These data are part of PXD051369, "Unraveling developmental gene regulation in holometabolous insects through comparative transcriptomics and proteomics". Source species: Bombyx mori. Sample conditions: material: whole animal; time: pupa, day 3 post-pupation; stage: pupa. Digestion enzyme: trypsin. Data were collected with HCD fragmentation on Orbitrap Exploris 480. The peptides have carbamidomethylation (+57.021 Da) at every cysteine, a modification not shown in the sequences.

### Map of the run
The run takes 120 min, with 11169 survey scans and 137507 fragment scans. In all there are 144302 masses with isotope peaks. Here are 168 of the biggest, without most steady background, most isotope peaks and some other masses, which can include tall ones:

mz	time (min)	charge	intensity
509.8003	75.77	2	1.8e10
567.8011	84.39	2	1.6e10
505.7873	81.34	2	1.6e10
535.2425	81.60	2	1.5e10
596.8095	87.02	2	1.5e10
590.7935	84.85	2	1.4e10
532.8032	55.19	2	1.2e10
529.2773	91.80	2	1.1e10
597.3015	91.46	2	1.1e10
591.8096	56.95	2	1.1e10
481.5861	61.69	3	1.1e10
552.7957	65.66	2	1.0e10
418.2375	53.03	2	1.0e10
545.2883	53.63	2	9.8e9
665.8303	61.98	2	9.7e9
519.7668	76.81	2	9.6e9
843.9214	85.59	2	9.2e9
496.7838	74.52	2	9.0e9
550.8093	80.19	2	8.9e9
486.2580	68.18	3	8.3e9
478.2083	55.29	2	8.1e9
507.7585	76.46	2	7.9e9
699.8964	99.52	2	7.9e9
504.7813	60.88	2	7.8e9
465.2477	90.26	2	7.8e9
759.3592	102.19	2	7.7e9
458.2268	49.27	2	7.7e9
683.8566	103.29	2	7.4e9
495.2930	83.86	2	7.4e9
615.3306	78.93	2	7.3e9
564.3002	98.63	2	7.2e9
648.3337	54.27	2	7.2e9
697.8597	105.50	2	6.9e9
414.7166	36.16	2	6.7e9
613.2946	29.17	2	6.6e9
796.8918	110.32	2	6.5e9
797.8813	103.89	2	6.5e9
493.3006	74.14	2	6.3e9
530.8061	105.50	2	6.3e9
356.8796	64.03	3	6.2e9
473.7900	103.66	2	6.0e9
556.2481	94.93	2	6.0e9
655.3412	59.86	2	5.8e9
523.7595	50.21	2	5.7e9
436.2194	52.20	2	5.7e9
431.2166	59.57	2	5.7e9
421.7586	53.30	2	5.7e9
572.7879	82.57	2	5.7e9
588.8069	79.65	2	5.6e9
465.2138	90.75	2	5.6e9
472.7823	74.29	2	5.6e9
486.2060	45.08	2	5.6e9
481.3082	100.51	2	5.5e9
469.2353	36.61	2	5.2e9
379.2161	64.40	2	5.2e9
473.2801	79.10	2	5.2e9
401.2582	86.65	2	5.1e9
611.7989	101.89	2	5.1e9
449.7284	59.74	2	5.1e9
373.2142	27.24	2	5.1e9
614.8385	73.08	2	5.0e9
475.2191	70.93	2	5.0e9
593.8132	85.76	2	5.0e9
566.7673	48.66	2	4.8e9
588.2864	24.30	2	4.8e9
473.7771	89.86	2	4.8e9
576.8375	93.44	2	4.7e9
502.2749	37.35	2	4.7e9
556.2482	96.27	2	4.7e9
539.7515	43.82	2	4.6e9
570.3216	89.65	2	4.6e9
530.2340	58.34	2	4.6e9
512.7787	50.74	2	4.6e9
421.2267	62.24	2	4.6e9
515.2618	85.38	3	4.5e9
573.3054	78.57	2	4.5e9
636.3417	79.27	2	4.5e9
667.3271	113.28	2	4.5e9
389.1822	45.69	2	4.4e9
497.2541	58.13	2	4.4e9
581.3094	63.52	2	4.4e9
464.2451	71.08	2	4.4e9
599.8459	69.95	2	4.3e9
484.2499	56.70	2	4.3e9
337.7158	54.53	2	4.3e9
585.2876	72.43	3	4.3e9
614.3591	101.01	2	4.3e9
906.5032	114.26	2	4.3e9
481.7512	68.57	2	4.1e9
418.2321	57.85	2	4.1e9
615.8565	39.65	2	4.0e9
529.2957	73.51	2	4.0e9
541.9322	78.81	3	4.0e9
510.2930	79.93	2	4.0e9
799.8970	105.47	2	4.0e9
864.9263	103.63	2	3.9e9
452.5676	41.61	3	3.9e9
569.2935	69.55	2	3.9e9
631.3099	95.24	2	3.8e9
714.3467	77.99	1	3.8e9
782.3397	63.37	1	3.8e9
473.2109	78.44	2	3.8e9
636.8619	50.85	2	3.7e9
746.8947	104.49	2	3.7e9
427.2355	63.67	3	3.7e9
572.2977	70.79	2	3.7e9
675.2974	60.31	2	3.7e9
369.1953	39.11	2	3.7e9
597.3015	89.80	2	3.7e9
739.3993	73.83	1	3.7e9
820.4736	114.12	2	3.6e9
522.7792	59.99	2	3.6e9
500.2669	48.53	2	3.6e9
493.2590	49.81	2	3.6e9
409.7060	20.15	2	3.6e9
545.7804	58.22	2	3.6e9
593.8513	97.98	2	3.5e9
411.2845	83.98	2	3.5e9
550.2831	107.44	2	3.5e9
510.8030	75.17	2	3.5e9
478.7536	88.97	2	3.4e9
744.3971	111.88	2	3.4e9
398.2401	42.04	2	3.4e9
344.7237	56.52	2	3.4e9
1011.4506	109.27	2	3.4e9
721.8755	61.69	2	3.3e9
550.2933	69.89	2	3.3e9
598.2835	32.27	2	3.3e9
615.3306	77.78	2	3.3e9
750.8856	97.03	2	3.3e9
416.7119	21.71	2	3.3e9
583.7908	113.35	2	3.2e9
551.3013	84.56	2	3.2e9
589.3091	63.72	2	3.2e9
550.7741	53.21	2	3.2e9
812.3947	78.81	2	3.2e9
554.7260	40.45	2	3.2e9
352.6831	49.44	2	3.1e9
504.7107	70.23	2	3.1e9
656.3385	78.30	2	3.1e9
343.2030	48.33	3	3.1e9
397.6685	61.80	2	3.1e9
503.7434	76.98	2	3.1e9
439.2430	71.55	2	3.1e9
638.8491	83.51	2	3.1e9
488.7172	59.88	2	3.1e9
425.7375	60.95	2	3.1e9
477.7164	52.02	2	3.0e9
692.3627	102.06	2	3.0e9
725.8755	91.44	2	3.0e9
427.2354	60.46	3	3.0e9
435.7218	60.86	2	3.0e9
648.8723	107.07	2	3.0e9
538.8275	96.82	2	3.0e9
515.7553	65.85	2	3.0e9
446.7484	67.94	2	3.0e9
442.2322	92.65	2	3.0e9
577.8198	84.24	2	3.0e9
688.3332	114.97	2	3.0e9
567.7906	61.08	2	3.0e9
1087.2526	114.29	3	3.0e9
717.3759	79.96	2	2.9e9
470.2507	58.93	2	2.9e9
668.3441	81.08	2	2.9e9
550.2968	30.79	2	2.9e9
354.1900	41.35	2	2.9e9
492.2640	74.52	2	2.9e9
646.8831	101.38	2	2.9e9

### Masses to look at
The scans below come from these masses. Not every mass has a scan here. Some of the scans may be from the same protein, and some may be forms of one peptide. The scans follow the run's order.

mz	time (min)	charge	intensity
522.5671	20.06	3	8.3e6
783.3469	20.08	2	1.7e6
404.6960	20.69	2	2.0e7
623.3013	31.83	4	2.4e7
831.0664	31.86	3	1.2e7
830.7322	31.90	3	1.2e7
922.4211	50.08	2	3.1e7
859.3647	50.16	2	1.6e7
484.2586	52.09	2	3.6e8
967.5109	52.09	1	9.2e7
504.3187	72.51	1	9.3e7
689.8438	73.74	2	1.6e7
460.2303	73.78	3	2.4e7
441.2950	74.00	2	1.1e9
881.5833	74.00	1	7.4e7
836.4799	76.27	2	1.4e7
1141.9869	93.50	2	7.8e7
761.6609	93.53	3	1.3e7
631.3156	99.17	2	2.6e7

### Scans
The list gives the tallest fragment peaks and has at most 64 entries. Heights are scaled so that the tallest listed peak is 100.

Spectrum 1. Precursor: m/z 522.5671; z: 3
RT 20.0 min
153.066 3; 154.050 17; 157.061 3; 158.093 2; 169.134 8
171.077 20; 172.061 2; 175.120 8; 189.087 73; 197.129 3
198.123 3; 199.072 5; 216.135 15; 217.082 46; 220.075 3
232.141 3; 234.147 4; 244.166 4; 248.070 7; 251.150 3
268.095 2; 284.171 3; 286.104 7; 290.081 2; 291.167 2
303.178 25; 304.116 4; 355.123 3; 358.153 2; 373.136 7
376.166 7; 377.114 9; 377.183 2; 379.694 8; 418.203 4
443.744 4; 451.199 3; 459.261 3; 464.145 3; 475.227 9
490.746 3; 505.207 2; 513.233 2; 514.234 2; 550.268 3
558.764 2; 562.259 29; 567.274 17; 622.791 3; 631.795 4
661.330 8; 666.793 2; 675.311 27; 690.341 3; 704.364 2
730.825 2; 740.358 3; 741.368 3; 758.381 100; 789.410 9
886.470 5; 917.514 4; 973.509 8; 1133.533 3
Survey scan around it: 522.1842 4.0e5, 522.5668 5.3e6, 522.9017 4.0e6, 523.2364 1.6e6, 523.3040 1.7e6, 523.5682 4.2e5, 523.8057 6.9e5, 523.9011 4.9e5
Assignments:
175.120 y1 +R
232.141 y2 +G
303.178 y3 +A
418.203 y4 +D
475.227 y5 +G
562.259 y6 +S
661.330 y7 +V
758.381 y8 +P
379.694 y8++
886.470 y9 +K
443.744 y9++
973.509 y10 +S
1133.533 y11 +C
567.274 y11++
631.795 y12++ +E
675.311 y13++ +S
217.082 b2 +SE
304.116 b3 +S
158.093 y1-NH3
558.764 y11-NH3++
622.791 y12-H2O++
666.793 y13-NH3++
730.825 y14-H2O++
199.072 b2-H2O
286.104 b3-H2O
189.087 a2
169.134 int PV-CO
197.129 int PV
198.123 int SK-H2O
216.135 int SK
220.075 int CS-CO
248.070 int CS
290.081 int EC
358.153 int CSK-H2O
376.166 int CSK
377.114 int SEC
464.145 int SECS
505.207 int ECSK
Ranking:
  SESECSKPVSGDAGR (99%)

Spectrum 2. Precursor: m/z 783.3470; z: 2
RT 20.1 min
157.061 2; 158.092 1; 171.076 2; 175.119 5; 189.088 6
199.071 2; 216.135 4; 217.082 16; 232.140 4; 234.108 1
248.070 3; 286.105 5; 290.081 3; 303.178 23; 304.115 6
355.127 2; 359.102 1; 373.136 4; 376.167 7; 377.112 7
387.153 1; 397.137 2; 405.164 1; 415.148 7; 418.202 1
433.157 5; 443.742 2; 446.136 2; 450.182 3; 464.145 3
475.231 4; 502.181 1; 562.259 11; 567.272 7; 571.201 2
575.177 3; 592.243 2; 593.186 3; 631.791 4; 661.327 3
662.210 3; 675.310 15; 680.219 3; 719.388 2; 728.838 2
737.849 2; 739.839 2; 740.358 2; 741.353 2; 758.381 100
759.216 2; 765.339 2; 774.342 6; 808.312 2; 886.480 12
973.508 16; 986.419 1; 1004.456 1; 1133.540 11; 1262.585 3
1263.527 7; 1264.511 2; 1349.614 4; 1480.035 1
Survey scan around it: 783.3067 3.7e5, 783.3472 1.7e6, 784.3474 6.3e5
Same neutral mass as scan 1, at another charge and at about the same time. Recurring here: that scan's y8, y9, y9++, y10, y11, y11++, y12++ and y13++.
Assignments:
175.119 y1 +R
232.140 y2 +G
303.178 y3 +A
418.202 y4 +D
475.231 y5 +G
562.259 y6 +S
661.327 y7 +V
758.381 y8 +P
886.480 y9 +K
443.742 y9++
973.508 y10 +S
1133.540 y11 +C
567.272 y11++
1262.585 y12 +E
631.791 y12++
1349.614 y13 +S
675.310 y13++
739.839 y14++ +E
217.082 b2 +SE
304.115 b3 +S
433.157 b4 +E
593.186 b5 +C
680.219 b6 +S
808.312 b7 +K
1263.527 b12
158.092 y1-NH3
741.353 y8-NH3
199.071 b2-H2O
286.105 b3-H2O
415.148 b4-H2O
575.177 b5-H2O
662.210 b6-H2O
986.419 b9-H2O
189.088 a2
405.164 a4
774.342 parent-H2O++
216.135 int SK
248.070 int CS
290.081 int EC
359.102 int SEC-H2O
376.167 int CSK
377.112 int SEC
464.145 int SECS
Ranking:
  SESECSKPVSGDAGR (99%)

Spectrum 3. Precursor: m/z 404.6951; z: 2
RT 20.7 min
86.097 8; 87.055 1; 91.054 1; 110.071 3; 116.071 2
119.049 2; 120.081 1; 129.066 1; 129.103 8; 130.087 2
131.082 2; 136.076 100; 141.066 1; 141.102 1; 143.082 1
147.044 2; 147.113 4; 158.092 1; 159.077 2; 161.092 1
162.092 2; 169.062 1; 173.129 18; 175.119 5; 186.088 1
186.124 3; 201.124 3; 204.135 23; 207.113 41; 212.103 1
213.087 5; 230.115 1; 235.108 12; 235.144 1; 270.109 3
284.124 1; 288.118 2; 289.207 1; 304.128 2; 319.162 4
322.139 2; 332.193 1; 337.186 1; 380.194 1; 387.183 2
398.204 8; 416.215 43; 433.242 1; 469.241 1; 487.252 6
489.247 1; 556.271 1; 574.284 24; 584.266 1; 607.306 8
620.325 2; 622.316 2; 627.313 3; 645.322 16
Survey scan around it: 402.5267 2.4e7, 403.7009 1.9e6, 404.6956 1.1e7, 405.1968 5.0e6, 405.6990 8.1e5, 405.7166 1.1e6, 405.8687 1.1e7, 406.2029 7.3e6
Assignments:
147.113 y1 +K
204.135 y2 +G
319.162 y3 +D
416.215 y4 +P
487.252 y5 +A
574.284 y6 +S
645.322 y7 +A
235.108 b2 +YA
322.139 b3 +S
129.103 y1-H2O
130.087 y1-NH3
186.124 y2-H2O
398.204 y4-H2O
469.241 y5-H2O
556.271 y6-H2O
627.313 y7-H2O
304.128 b3-H2O
207.113 a2
131.082 int AS-CO
141.066 int AS-H2O
159.077 int AS
212.103 int ASA-H2O
213.087 int PD
230.115 int ASA
270.109 int PDG
284.124 int APD
136.076 imm Y
Ranking:
  YASAPDGK (99%)

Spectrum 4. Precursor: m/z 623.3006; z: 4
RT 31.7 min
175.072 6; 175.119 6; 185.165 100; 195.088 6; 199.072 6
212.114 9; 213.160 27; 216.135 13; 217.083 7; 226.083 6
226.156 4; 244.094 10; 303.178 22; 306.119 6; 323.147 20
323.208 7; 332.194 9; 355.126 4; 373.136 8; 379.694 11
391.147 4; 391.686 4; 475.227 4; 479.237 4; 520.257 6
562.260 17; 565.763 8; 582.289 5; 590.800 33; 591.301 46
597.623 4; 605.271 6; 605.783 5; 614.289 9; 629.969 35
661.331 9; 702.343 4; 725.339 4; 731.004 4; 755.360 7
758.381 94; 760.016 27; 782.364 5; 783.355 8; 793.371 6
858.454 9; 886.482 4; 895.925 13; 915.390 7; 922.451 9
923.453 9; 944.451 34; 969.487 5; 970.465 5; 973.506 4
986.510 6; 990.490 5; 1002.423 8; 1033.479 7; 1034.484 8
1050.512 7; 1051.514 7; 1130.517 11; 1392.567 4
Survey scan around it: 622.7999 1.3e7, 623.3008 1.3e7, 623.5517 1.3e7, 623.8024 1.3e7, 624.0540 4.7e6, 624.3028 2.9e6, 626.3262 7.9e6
Compared with scan 1, this peptide measures about 924.49 Da heavier. Recurring here: that scan's y3, y5, y6, y7, y8, y8++, y9 and y10.
Assignments:
175.119 y1 +R
303.178 y3 +AG
475.227 y5 +GD
562.260 y6 +S
661.331 y7 +V
758.381 y8 +P
379.694 y8++
886.482 y9 +K
973.506 y10 +S
783.355 y15++
895.925 y17++ +PK
597.623 y17+++
944.451 y18++ +P
629.969 y18+++
731.004 y21+++ +SSE
760.016 y22+++ +S
213.160 b2 +LV
1130.517 y22-H2O++
185.165 a2
175.072 int SS
199.072 int SE-H2O
216.135 int KS
217.083 int SE
226.156 int PK
244.094 int GDA
323.208 int PPK
391.147 int SSSE
Ranking:
  LVSSSEPPKSESECSKPVSGDAGR (99%)

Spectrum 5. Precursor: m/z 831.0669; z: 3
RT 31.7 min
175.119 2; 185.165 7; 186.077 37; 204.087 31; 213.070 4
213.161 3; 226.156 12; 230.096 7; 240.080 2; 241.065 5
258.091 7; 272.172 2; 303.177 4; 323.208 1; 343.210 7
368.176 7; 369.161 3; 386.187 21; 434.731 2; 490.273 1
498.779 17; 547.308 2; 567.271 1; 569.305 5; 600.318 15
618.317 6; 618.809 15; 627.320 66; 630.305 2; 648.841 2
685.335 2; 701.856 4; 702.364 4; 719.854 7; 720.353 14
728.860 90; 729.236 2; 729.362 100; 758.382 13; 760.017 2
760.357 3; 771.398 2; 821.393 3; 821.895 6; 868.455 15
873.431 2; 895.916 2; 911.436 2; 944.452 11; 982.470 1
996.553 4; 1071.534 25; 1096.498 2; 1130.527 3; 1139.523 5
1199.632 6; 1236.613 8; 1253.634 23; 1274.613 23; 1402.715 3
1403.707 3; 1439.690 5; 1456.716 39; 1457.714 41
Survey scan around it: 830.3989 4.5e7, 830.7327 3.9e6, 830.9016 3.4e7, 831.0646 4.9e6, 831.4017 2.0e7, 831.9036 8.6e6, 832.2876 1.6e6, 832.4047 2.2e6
Assignments:
175.119 y1 +R
303.177 y3 +AG
758.382 y8
567.271 y11++ +CSK
895.916 y17++
944.452 y18++ +P
1139.523 y22++
760.017 y22+++
213.161 b2 +LV
868.455 y9-H2O
434.731 y9-H2O++
1130.527 y22-H2O++
185.165 a2
760.357 y22+++ 13C
Ranking:
  LVSSSEPPKSESECSKPVSGDAGR picked at isotope +1 (70%)

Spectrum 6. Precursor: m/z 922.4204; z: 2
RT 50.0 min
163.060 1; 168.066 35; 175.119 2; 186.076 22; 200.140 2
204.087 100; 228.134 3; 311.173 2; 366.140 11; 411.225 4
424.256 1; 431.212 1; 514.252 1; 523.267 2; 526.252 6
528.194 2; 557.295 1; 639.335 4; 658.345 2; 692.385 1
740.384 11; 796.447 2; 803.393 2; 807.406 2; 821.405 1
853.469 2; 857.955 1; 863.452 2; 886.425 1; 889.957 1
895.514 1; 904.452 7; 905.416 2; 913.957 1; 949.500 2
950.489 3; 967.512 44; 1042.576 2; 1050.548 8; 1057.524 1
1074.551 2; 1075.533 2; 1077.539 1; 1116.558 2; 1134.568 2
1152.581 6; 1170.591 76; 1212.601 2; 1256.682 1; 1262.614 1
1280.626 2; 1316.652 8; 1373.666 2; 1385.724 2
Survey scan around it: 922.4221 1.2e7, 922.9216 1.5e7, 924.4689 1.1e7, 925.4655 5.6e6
Assignments:
411.225 y3 +TYK
526.252 y4 +D
639.335 y5 +I
740.384 y6 +T
853.469 y7 +I
228.134 b2 +NI
557.295 b5 +TID
658.345 b6 +T
821.405 b7 +Y
311.173 b3-H2O
424.256 b4-H2O
803.393 b7-H2O
200.140 a2
168.066 oxonium HexNAc-2H2O
186.076 oxonium HexNAc-H2O
204.087 oxonium HexNAc
366.140 oxonium HexHexNAc
528.194 oxonium Hex2HexNAc
967.512 Y0
1170.591 Y1
1316.652 Y1+Fuc
1373.666 Y2
431.212 int TIDT
Ranking:
  N(HexNAc2Hex2Fuc1)ITIDTYK (90%)

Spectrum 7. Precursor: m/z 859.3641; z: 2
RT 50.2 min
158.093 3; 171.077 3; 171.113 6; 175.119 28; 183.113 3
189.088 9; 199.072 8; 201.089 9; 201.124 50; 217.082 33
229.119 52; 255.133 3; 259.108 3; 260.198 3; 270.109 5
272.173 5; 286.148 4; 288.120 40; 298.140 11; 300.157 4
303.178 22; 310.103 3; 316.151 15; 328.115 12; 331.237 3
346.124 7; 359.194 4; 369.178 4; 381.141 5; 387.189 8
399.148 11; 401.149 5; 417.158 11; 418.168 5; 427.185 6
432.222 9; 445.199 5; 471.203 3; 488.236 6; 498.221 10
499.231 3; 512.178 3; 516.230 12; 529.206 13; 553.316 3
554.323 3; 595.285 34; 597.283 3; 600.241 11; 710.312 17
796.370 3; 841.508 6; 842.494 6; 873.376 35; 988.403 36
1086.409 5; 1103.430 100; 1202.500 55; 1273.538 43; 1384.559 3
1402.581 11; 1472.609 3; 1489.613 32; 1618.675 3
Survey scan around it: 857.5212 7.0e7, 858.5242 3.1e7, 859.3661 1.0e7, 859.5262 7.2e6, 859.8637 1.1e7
Assignments:
175.119 y1 +R
303.178 y2 +Q
432.222 y3 +E
595.285 y4 +Y
710.312 y5 +D
873.376 y6 +Y
988.403 y7 +D
1103.430 y8 +D
1202.500 y9 +V
1273.538 y10 +A
1402.581 y11 +E
1489.613 y12 +S
229.119 b2 +VE
316.151 b3 +S
445.199 b4 +E
516.230 b5 +A
158.093 y1-NH3
286.148 y2-NH3
1086.409 y8-NH3
1384.559 y11-H2O
298.140 b3-H2O
427.185 b4-H2O
498.221 b5-H2O
201.124 a2
488.236 a5
171.113 int AV
189.088 int ES-CO
199.072 int ES-H2O
201.089 int EA
217.082 int ES
270.109 int SEA-H2O
288.120 int SEA
300.157 int EAV
328.115 int ESE-H2O
346.124 int ESE
387.189 int SEAV
Ranking:
  VESEAVDDYDYEQR (99%)

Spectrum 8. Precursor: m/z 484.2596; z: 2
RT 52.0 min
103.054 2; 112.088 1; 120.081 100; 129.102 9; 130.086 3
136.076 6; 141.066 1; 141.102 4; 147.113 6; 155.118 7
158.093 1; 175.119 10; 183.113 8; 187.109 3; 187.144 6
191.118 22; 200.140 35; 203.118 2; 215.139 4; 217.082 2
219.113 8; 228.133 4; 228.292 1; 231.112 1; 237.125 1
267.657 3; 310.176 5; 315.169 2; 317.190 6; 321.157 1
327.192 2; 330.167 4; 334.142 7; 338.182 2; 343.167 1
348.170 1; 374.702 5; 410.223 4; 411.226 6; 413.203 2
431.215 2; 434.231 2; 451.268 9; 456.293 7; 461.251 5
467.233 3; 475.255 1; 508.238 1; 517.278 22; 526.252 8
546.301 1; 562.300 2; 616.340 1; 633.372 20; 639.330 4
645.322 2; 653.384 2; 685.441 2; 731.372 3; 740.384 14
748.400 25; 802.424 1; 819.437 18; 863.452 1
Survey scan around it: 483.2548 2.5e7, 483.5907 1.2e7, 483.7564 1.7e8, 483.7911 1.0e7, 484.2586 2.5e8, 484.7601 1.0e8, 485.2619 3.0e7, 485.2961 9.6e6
Assignments:
147.113 y1 +K
310.176 y2 +Y
411.226 y3 +T
526.252 y4 +D
639.330 y5 +I
740.384 y6 +T
228.133 b2 +NI
129.102 y1-H2O
130.086 y1-NH3
508.238 y4-H2O
200.140 a2
475.255 parent-H2O++
330.167 int TID
431.215 int TIDT
136.076 imm Y
Ranking:
  NITIDTYK (99%)

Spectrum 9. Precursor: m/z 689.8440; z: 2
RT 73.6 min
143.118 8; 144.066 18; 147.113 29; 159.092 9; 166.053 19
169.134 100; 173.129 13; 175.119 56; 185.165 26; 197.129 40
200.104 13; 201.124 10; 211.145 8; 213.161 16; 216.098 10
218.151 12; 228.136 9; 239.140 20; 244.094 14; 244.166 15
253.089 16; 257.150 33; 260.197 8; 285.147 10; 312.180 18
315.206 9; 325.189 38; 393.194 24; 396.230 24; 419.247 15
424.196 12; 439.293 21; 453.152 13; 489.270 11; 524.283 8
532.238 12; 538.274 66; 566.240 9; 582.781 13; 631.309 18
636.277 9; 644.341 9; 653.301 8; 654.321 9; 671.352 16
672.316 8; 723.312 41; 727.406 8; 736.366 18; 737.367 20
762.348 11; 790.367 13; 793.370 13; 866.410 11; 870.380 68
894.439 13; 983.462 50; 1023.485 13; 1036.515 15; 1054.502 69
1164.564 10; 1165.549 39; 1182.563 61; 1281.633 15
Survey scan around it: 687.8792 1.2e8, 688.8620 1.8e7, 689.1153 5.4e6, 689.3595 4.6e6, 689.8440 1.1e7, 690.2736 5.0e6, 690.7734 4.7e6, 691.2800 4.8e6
Assignments:
175.119 y1 +R
393.194 y3 +SM
636.277 y5 +QD
723.312 y6 +S
870.380 y7 +F
983.462 y8 +L
1054.502 y9 +A
1182.563 y10 +Q
1281.633 y11 +V
197.129 b2 +PV
325.189 b3 +Q
396.230 b4 +A
582.781 y10-H2O++
169.134 a2
200.104 int QA
216.098 int SQ
228.136 int VQ
244.094 int QD
Ranking:
  PVQALFSQDSMR (99%)

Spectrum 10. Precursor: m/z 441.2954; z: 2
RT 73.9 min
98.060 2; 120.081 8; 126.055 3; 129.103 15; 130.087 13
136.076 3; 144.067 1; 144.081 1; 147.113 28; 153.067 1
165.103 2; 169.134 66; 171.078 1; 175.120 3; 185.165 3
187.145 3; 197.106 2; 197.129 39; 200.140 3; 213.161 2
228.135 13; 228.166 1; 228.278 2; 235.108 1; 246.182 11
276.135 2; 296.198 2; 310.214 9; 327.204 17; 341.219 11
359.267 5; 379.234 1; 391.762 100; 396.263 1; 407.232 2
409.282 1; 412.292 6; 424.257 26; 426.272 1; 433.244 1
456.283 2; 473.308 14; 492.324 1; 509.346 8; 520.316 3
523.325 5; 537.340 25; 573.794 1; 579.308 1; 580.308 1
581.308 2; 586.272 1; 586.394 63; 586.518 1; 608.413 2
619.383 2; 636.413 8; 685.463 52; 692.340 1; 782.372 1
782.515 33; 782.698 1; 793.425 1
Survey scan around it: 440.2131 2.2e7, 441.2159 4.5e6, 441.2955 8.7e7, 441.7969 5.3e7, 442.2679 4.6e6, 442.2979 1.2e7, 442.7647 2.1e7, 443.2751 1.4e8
Assignments:
147.113 y1 +K
246.182 y2 +V
359.267 y3 +I
473.308 y4 +N
586.394 y5 +I
685.463 y6 +V
782.515 y7 +P
391.762 y7++
197.129 b2 +VP
296.198 b3 +V
409.282 b4 +I
523.325 b5 +N
636.413 b6 +I
129.103 y1-H2O
130.087 y1-NH3
456.283 y4-NH3
619.383 b6-NH3
169.134 a2
608.413 a6
185.165 int VI-CO
200.140 int IN-CO
213.161 int VI
228.135 int IN
310.214 int PVI
327.204 int VIN
341.219 int INI
424.257 int PVIN
537.340 int PVINI
Ranking:
  VPVINIVK (99%)

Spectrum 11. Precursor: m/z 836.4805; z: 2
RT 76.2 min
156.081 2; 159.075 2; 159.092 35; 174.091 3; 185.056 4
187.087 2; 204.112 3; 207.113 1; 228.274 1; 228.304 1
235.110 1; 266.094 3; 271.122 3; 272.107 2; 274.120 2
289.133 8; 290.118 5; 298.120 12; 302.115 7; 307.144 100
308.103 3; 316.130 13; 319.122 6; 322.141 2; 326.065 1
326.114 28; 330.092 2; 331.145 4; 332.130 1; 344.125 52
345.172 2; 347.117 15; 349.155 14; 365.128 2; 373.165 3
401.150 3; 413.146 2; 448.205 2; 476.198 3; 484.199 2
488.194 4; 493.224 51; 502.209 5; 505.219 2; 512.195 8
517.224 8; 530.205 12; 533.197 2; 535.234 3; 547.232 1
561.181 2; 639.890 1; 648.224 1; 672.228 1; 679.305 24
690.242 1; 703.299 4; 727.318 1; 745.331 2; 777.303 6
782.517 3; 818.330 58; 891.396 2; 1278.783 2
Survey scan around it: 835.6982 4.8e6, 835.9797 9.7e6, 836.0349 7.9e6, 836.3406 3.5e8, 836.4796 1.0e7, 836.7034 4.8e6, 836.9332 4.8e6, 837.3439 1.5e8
Assignments: no ion series assigned
Ranking: no peptide assigned

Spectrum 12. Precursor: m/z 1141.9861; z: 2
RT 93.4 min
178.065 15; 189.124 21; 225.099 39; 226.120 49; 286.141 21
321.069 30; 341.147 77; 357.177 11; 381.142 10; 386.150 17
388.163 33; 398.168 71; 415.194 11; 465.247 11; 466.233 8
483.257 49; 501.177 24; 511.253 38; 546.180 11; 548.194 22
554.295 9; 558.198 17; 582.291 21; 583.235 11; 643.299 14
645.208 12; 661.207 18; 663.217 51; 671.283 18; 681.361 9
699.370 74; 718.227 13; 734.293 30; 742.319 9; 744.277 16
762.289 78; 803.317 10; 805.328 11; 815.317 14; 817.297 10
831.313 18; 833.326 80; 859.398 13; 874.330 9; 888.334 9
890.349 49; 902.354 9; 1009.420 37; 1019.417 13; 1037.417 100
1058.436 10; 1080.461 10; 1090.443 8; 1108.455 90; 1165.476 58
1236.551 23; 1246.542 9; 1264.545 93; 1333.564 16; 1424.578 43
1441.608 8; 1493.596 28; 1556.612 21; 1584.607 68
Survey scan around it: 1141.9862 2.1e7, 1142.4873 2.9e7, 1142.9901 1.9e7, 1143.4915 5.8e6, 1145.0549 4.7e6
Assignments:
189.124 y2 +AV
699.370 y7
859.398 y8 +C
225.099 b2 +SH
388.163 b3 +Y
548.194 b4 +C
663.217 b5 +D
762.289 b6 +V
833.326 b7 +A
890.349 b8 +G
1037.417 b9 +F
1108.455 b10 +A
1165.476 b11 +G
1264.545 b12 +V
1424.578 b13 +C
1584.607 b14 +C
681.361 y7-H2O
645.208 b5-H2O
744.277 b6-H2O
815.317 b7-H2O
1090.443 b10-H2O
734.293 a6
805.328 a7
1009.420 a9
1080.461 a10
1236.551 a12
1556.612 a14
226.120 int PQ
286.141 int DVA
321.069 int CC
341.147 int PQD
357.177 int DGIA
386.150 int CPQ
398.168 int PQDG
501.177 int CPQD
511.253 int PQDGI
546.180 int CCPQ
582.291 int PQDGIA
Ranking:
  SHYCDVAGFAGVCCPQDGIAV (99%)

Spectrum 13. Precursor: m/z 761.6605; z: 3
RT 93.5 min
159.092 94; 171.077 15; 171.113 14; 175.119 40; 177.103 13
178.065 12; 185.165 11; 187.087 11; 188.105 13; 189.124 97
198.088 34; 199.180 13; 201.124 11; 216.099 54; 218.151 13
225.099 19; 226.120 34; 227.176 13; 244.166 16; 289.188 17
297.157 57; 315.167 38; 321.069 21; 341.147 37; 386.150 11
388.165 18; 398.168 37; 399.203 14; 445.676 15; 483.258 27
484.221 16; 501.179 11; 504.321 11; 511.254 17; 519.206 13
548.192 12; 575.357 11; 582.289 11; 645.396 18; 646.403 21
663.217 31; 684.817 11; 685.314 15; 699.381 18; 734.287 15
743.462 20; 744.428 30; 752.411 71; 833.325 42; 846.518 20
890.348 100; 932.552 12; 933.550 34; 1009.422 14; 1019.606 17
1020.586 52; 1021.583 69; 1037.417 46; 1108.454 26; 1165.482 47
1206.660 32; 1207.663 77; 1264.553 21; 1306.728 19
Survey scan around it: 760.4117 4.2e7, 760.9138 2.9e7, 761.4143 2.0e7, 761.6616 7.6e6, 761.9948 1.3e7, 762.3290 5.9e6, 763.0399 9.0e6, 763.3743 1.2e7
Same neutral mass as scan 12, at another charge and at about the same time. Recurring here: that scan's b5, b7, b8, b9, b10, b11, b12 and y2.
Assignments:
189.124 y2 +AV
225.099 b2 +SH
388.165 b3 +Y
548.192 b4 +C
663.217 b5 +D
833.325 b7 +VA
890.348 b8 +G
445.676 b8++
1037.417 b9 +F
519.206 b9++
1108.454 b10 +A
1165.482 b11 +G
1264.553 b12 +V
171.113 y2-H2O
1009.422 a9
341.147 int PQD
386.150 int CPQ
398.168 int PQDG
501.179 int CPQD
511.254 int PQDGI
582.289 int PQDGIA
Ranking:
  SHYCDVAGFAGVCCPQDGIAV (99%)

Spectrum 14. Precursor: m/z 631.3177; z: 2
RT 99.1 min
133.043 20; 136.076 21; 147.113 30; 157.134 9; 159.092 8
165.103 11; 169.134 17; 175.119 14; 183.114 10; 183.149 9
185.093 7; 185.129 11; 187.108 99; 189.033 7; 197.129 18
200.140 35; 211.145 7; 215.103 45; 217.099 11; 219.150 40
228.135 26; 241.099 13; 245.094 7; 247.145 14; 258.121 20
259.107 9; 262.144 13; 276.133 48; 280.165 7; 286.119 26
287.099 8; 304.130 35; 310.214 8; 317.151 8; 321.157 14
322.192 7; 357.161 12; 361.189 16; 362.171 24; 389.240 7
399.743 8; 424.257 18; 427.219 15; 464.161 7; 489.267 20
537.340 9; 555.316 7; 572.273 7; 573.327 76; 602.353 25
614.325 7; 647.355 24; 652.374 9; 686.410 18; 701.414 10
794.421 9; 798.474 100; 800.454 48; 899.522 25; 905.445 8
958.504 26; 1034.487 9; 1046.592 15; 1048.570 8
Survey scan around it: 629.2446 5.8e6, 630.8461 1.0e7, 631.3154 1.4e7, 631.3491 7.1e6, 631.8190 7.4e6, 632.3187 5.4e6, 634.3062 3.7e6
Assignments:
147.113 y1 +K
489.267 y4 +NLD
602.353 y5 +L
701.414 y6 +V
798.474 y7 +P
399.743 y7++
958.504 y8 +C
304.130 b2 +(ac)-NF
464.161 b3 +C
286.119 b2-H2O
276.133 a2
310.214 int PVL
357.161 int CPV
424.257 int PVLN
537.340 int PVLNL
133.043 imm C(cam)
Ranking:
  (ac)-NFCPVLNLDK (60%)

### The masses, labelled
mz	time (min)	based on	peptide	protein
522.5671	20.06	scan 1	SESECSKPVSGDAGR	Inter-alpha-trypsin inhibitor heavy chain H4-like (A0A8R2HM57)
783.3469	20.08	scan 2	SESECSKPVSGDAGR	Inter-alpha-trypsin inhibitor heavy chain H4-like (A0A8R2HM57)
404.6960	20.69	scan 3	YASAPDGK	RpL27A
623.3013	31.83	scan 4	LVSSSEPPKSESECSKPVSGDAGR	Inter-alpha-trypsin inhibitor heavy chain H4-like (A0A8R2HM57)
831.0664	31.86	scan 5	LVSSSEPPKSESECSKPVSGDAGR picked at isotope +1 (uncertain)	Inter-alpha-trypsin inhibitor heavy chain H4-like (A0A8R2HM57), if the peptide is right
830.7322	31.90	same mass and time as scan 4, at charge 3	LVSSSEPPKSESECSKPVSGDAGR	Inter-alpha-trypsin inhibitor heavy chain H4-like (A0A8R2HM57)
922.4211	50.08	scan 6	N(HexNAc2Hex2Fuc1)ITIDTYK	Inter-alpha-trypsin inhibitor heavy chain H4-like (A0A8R2HM57)
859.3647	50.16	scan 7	VESEAVDDYDYEQR	Inter-alpha-trypsin inhibitor heavy chain H4-like (A0A8R2HM57)
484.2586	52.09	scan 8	NITIDTYK	Inter-alpha-trypsin inhibitor heavy chain H4-like (A0A8R2HM57)
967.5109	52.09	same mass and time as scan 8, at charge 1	NITIDTYK	Inter-alpha-trypsin inhibitor heavy chain H4-like (A0A8R2HM57)
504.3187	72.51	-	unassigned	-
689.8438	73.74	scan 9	PVQALFSQDSMR	Inter-alpha-trypsin inhibitor heavy chain H4-like (A0A8R2HM57)
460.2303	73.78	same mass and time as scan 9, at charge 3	PVQALFSQDSMR	Inter-alpha-trypsin inhibitor heavy chain H4-like (A0A8R2HM57)
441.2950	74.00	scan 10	VPVINIVK	RpL27A
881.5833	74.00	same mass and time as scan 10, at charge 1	VPVINIVK	RpL27A
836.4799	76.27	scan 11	unassigned	-
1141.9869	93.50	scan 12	SHYCDVAGFAGVCCPQDGIAV	Inter-alpha-trypsin inhibitor heavy chain H4-like (A0A8R2HM57)
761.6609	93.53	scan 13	SHYCDVAGFAGVCCPQDGIAV	Inter-alpha-trypsin inhibitor heavy chain H4-like (A0A8R2HM57)
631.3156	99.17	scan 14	(ac)-NFCPVLNLDK (uncertain)	RpL27A, if the peptide is right

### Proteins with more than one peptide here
- Scans 1, 2, 4, 6, 7, 8, 9, 12 and 13: 6 peptides of Inter-alpha-trypsin inhibitor heavy chain H4-like (A0A8R2HM57). These scans cover residues 744-769, 835-858 and 870-898 of its 898 residues. Scan 5 may belong here too.
- Scans 3 and 10: 2 peptides of Large ribosomal subunit protein uL15 (RpL27A, Q5UAR1). These scans cover residues 90-105 of its 148 residues. Scan 14 may belong here too.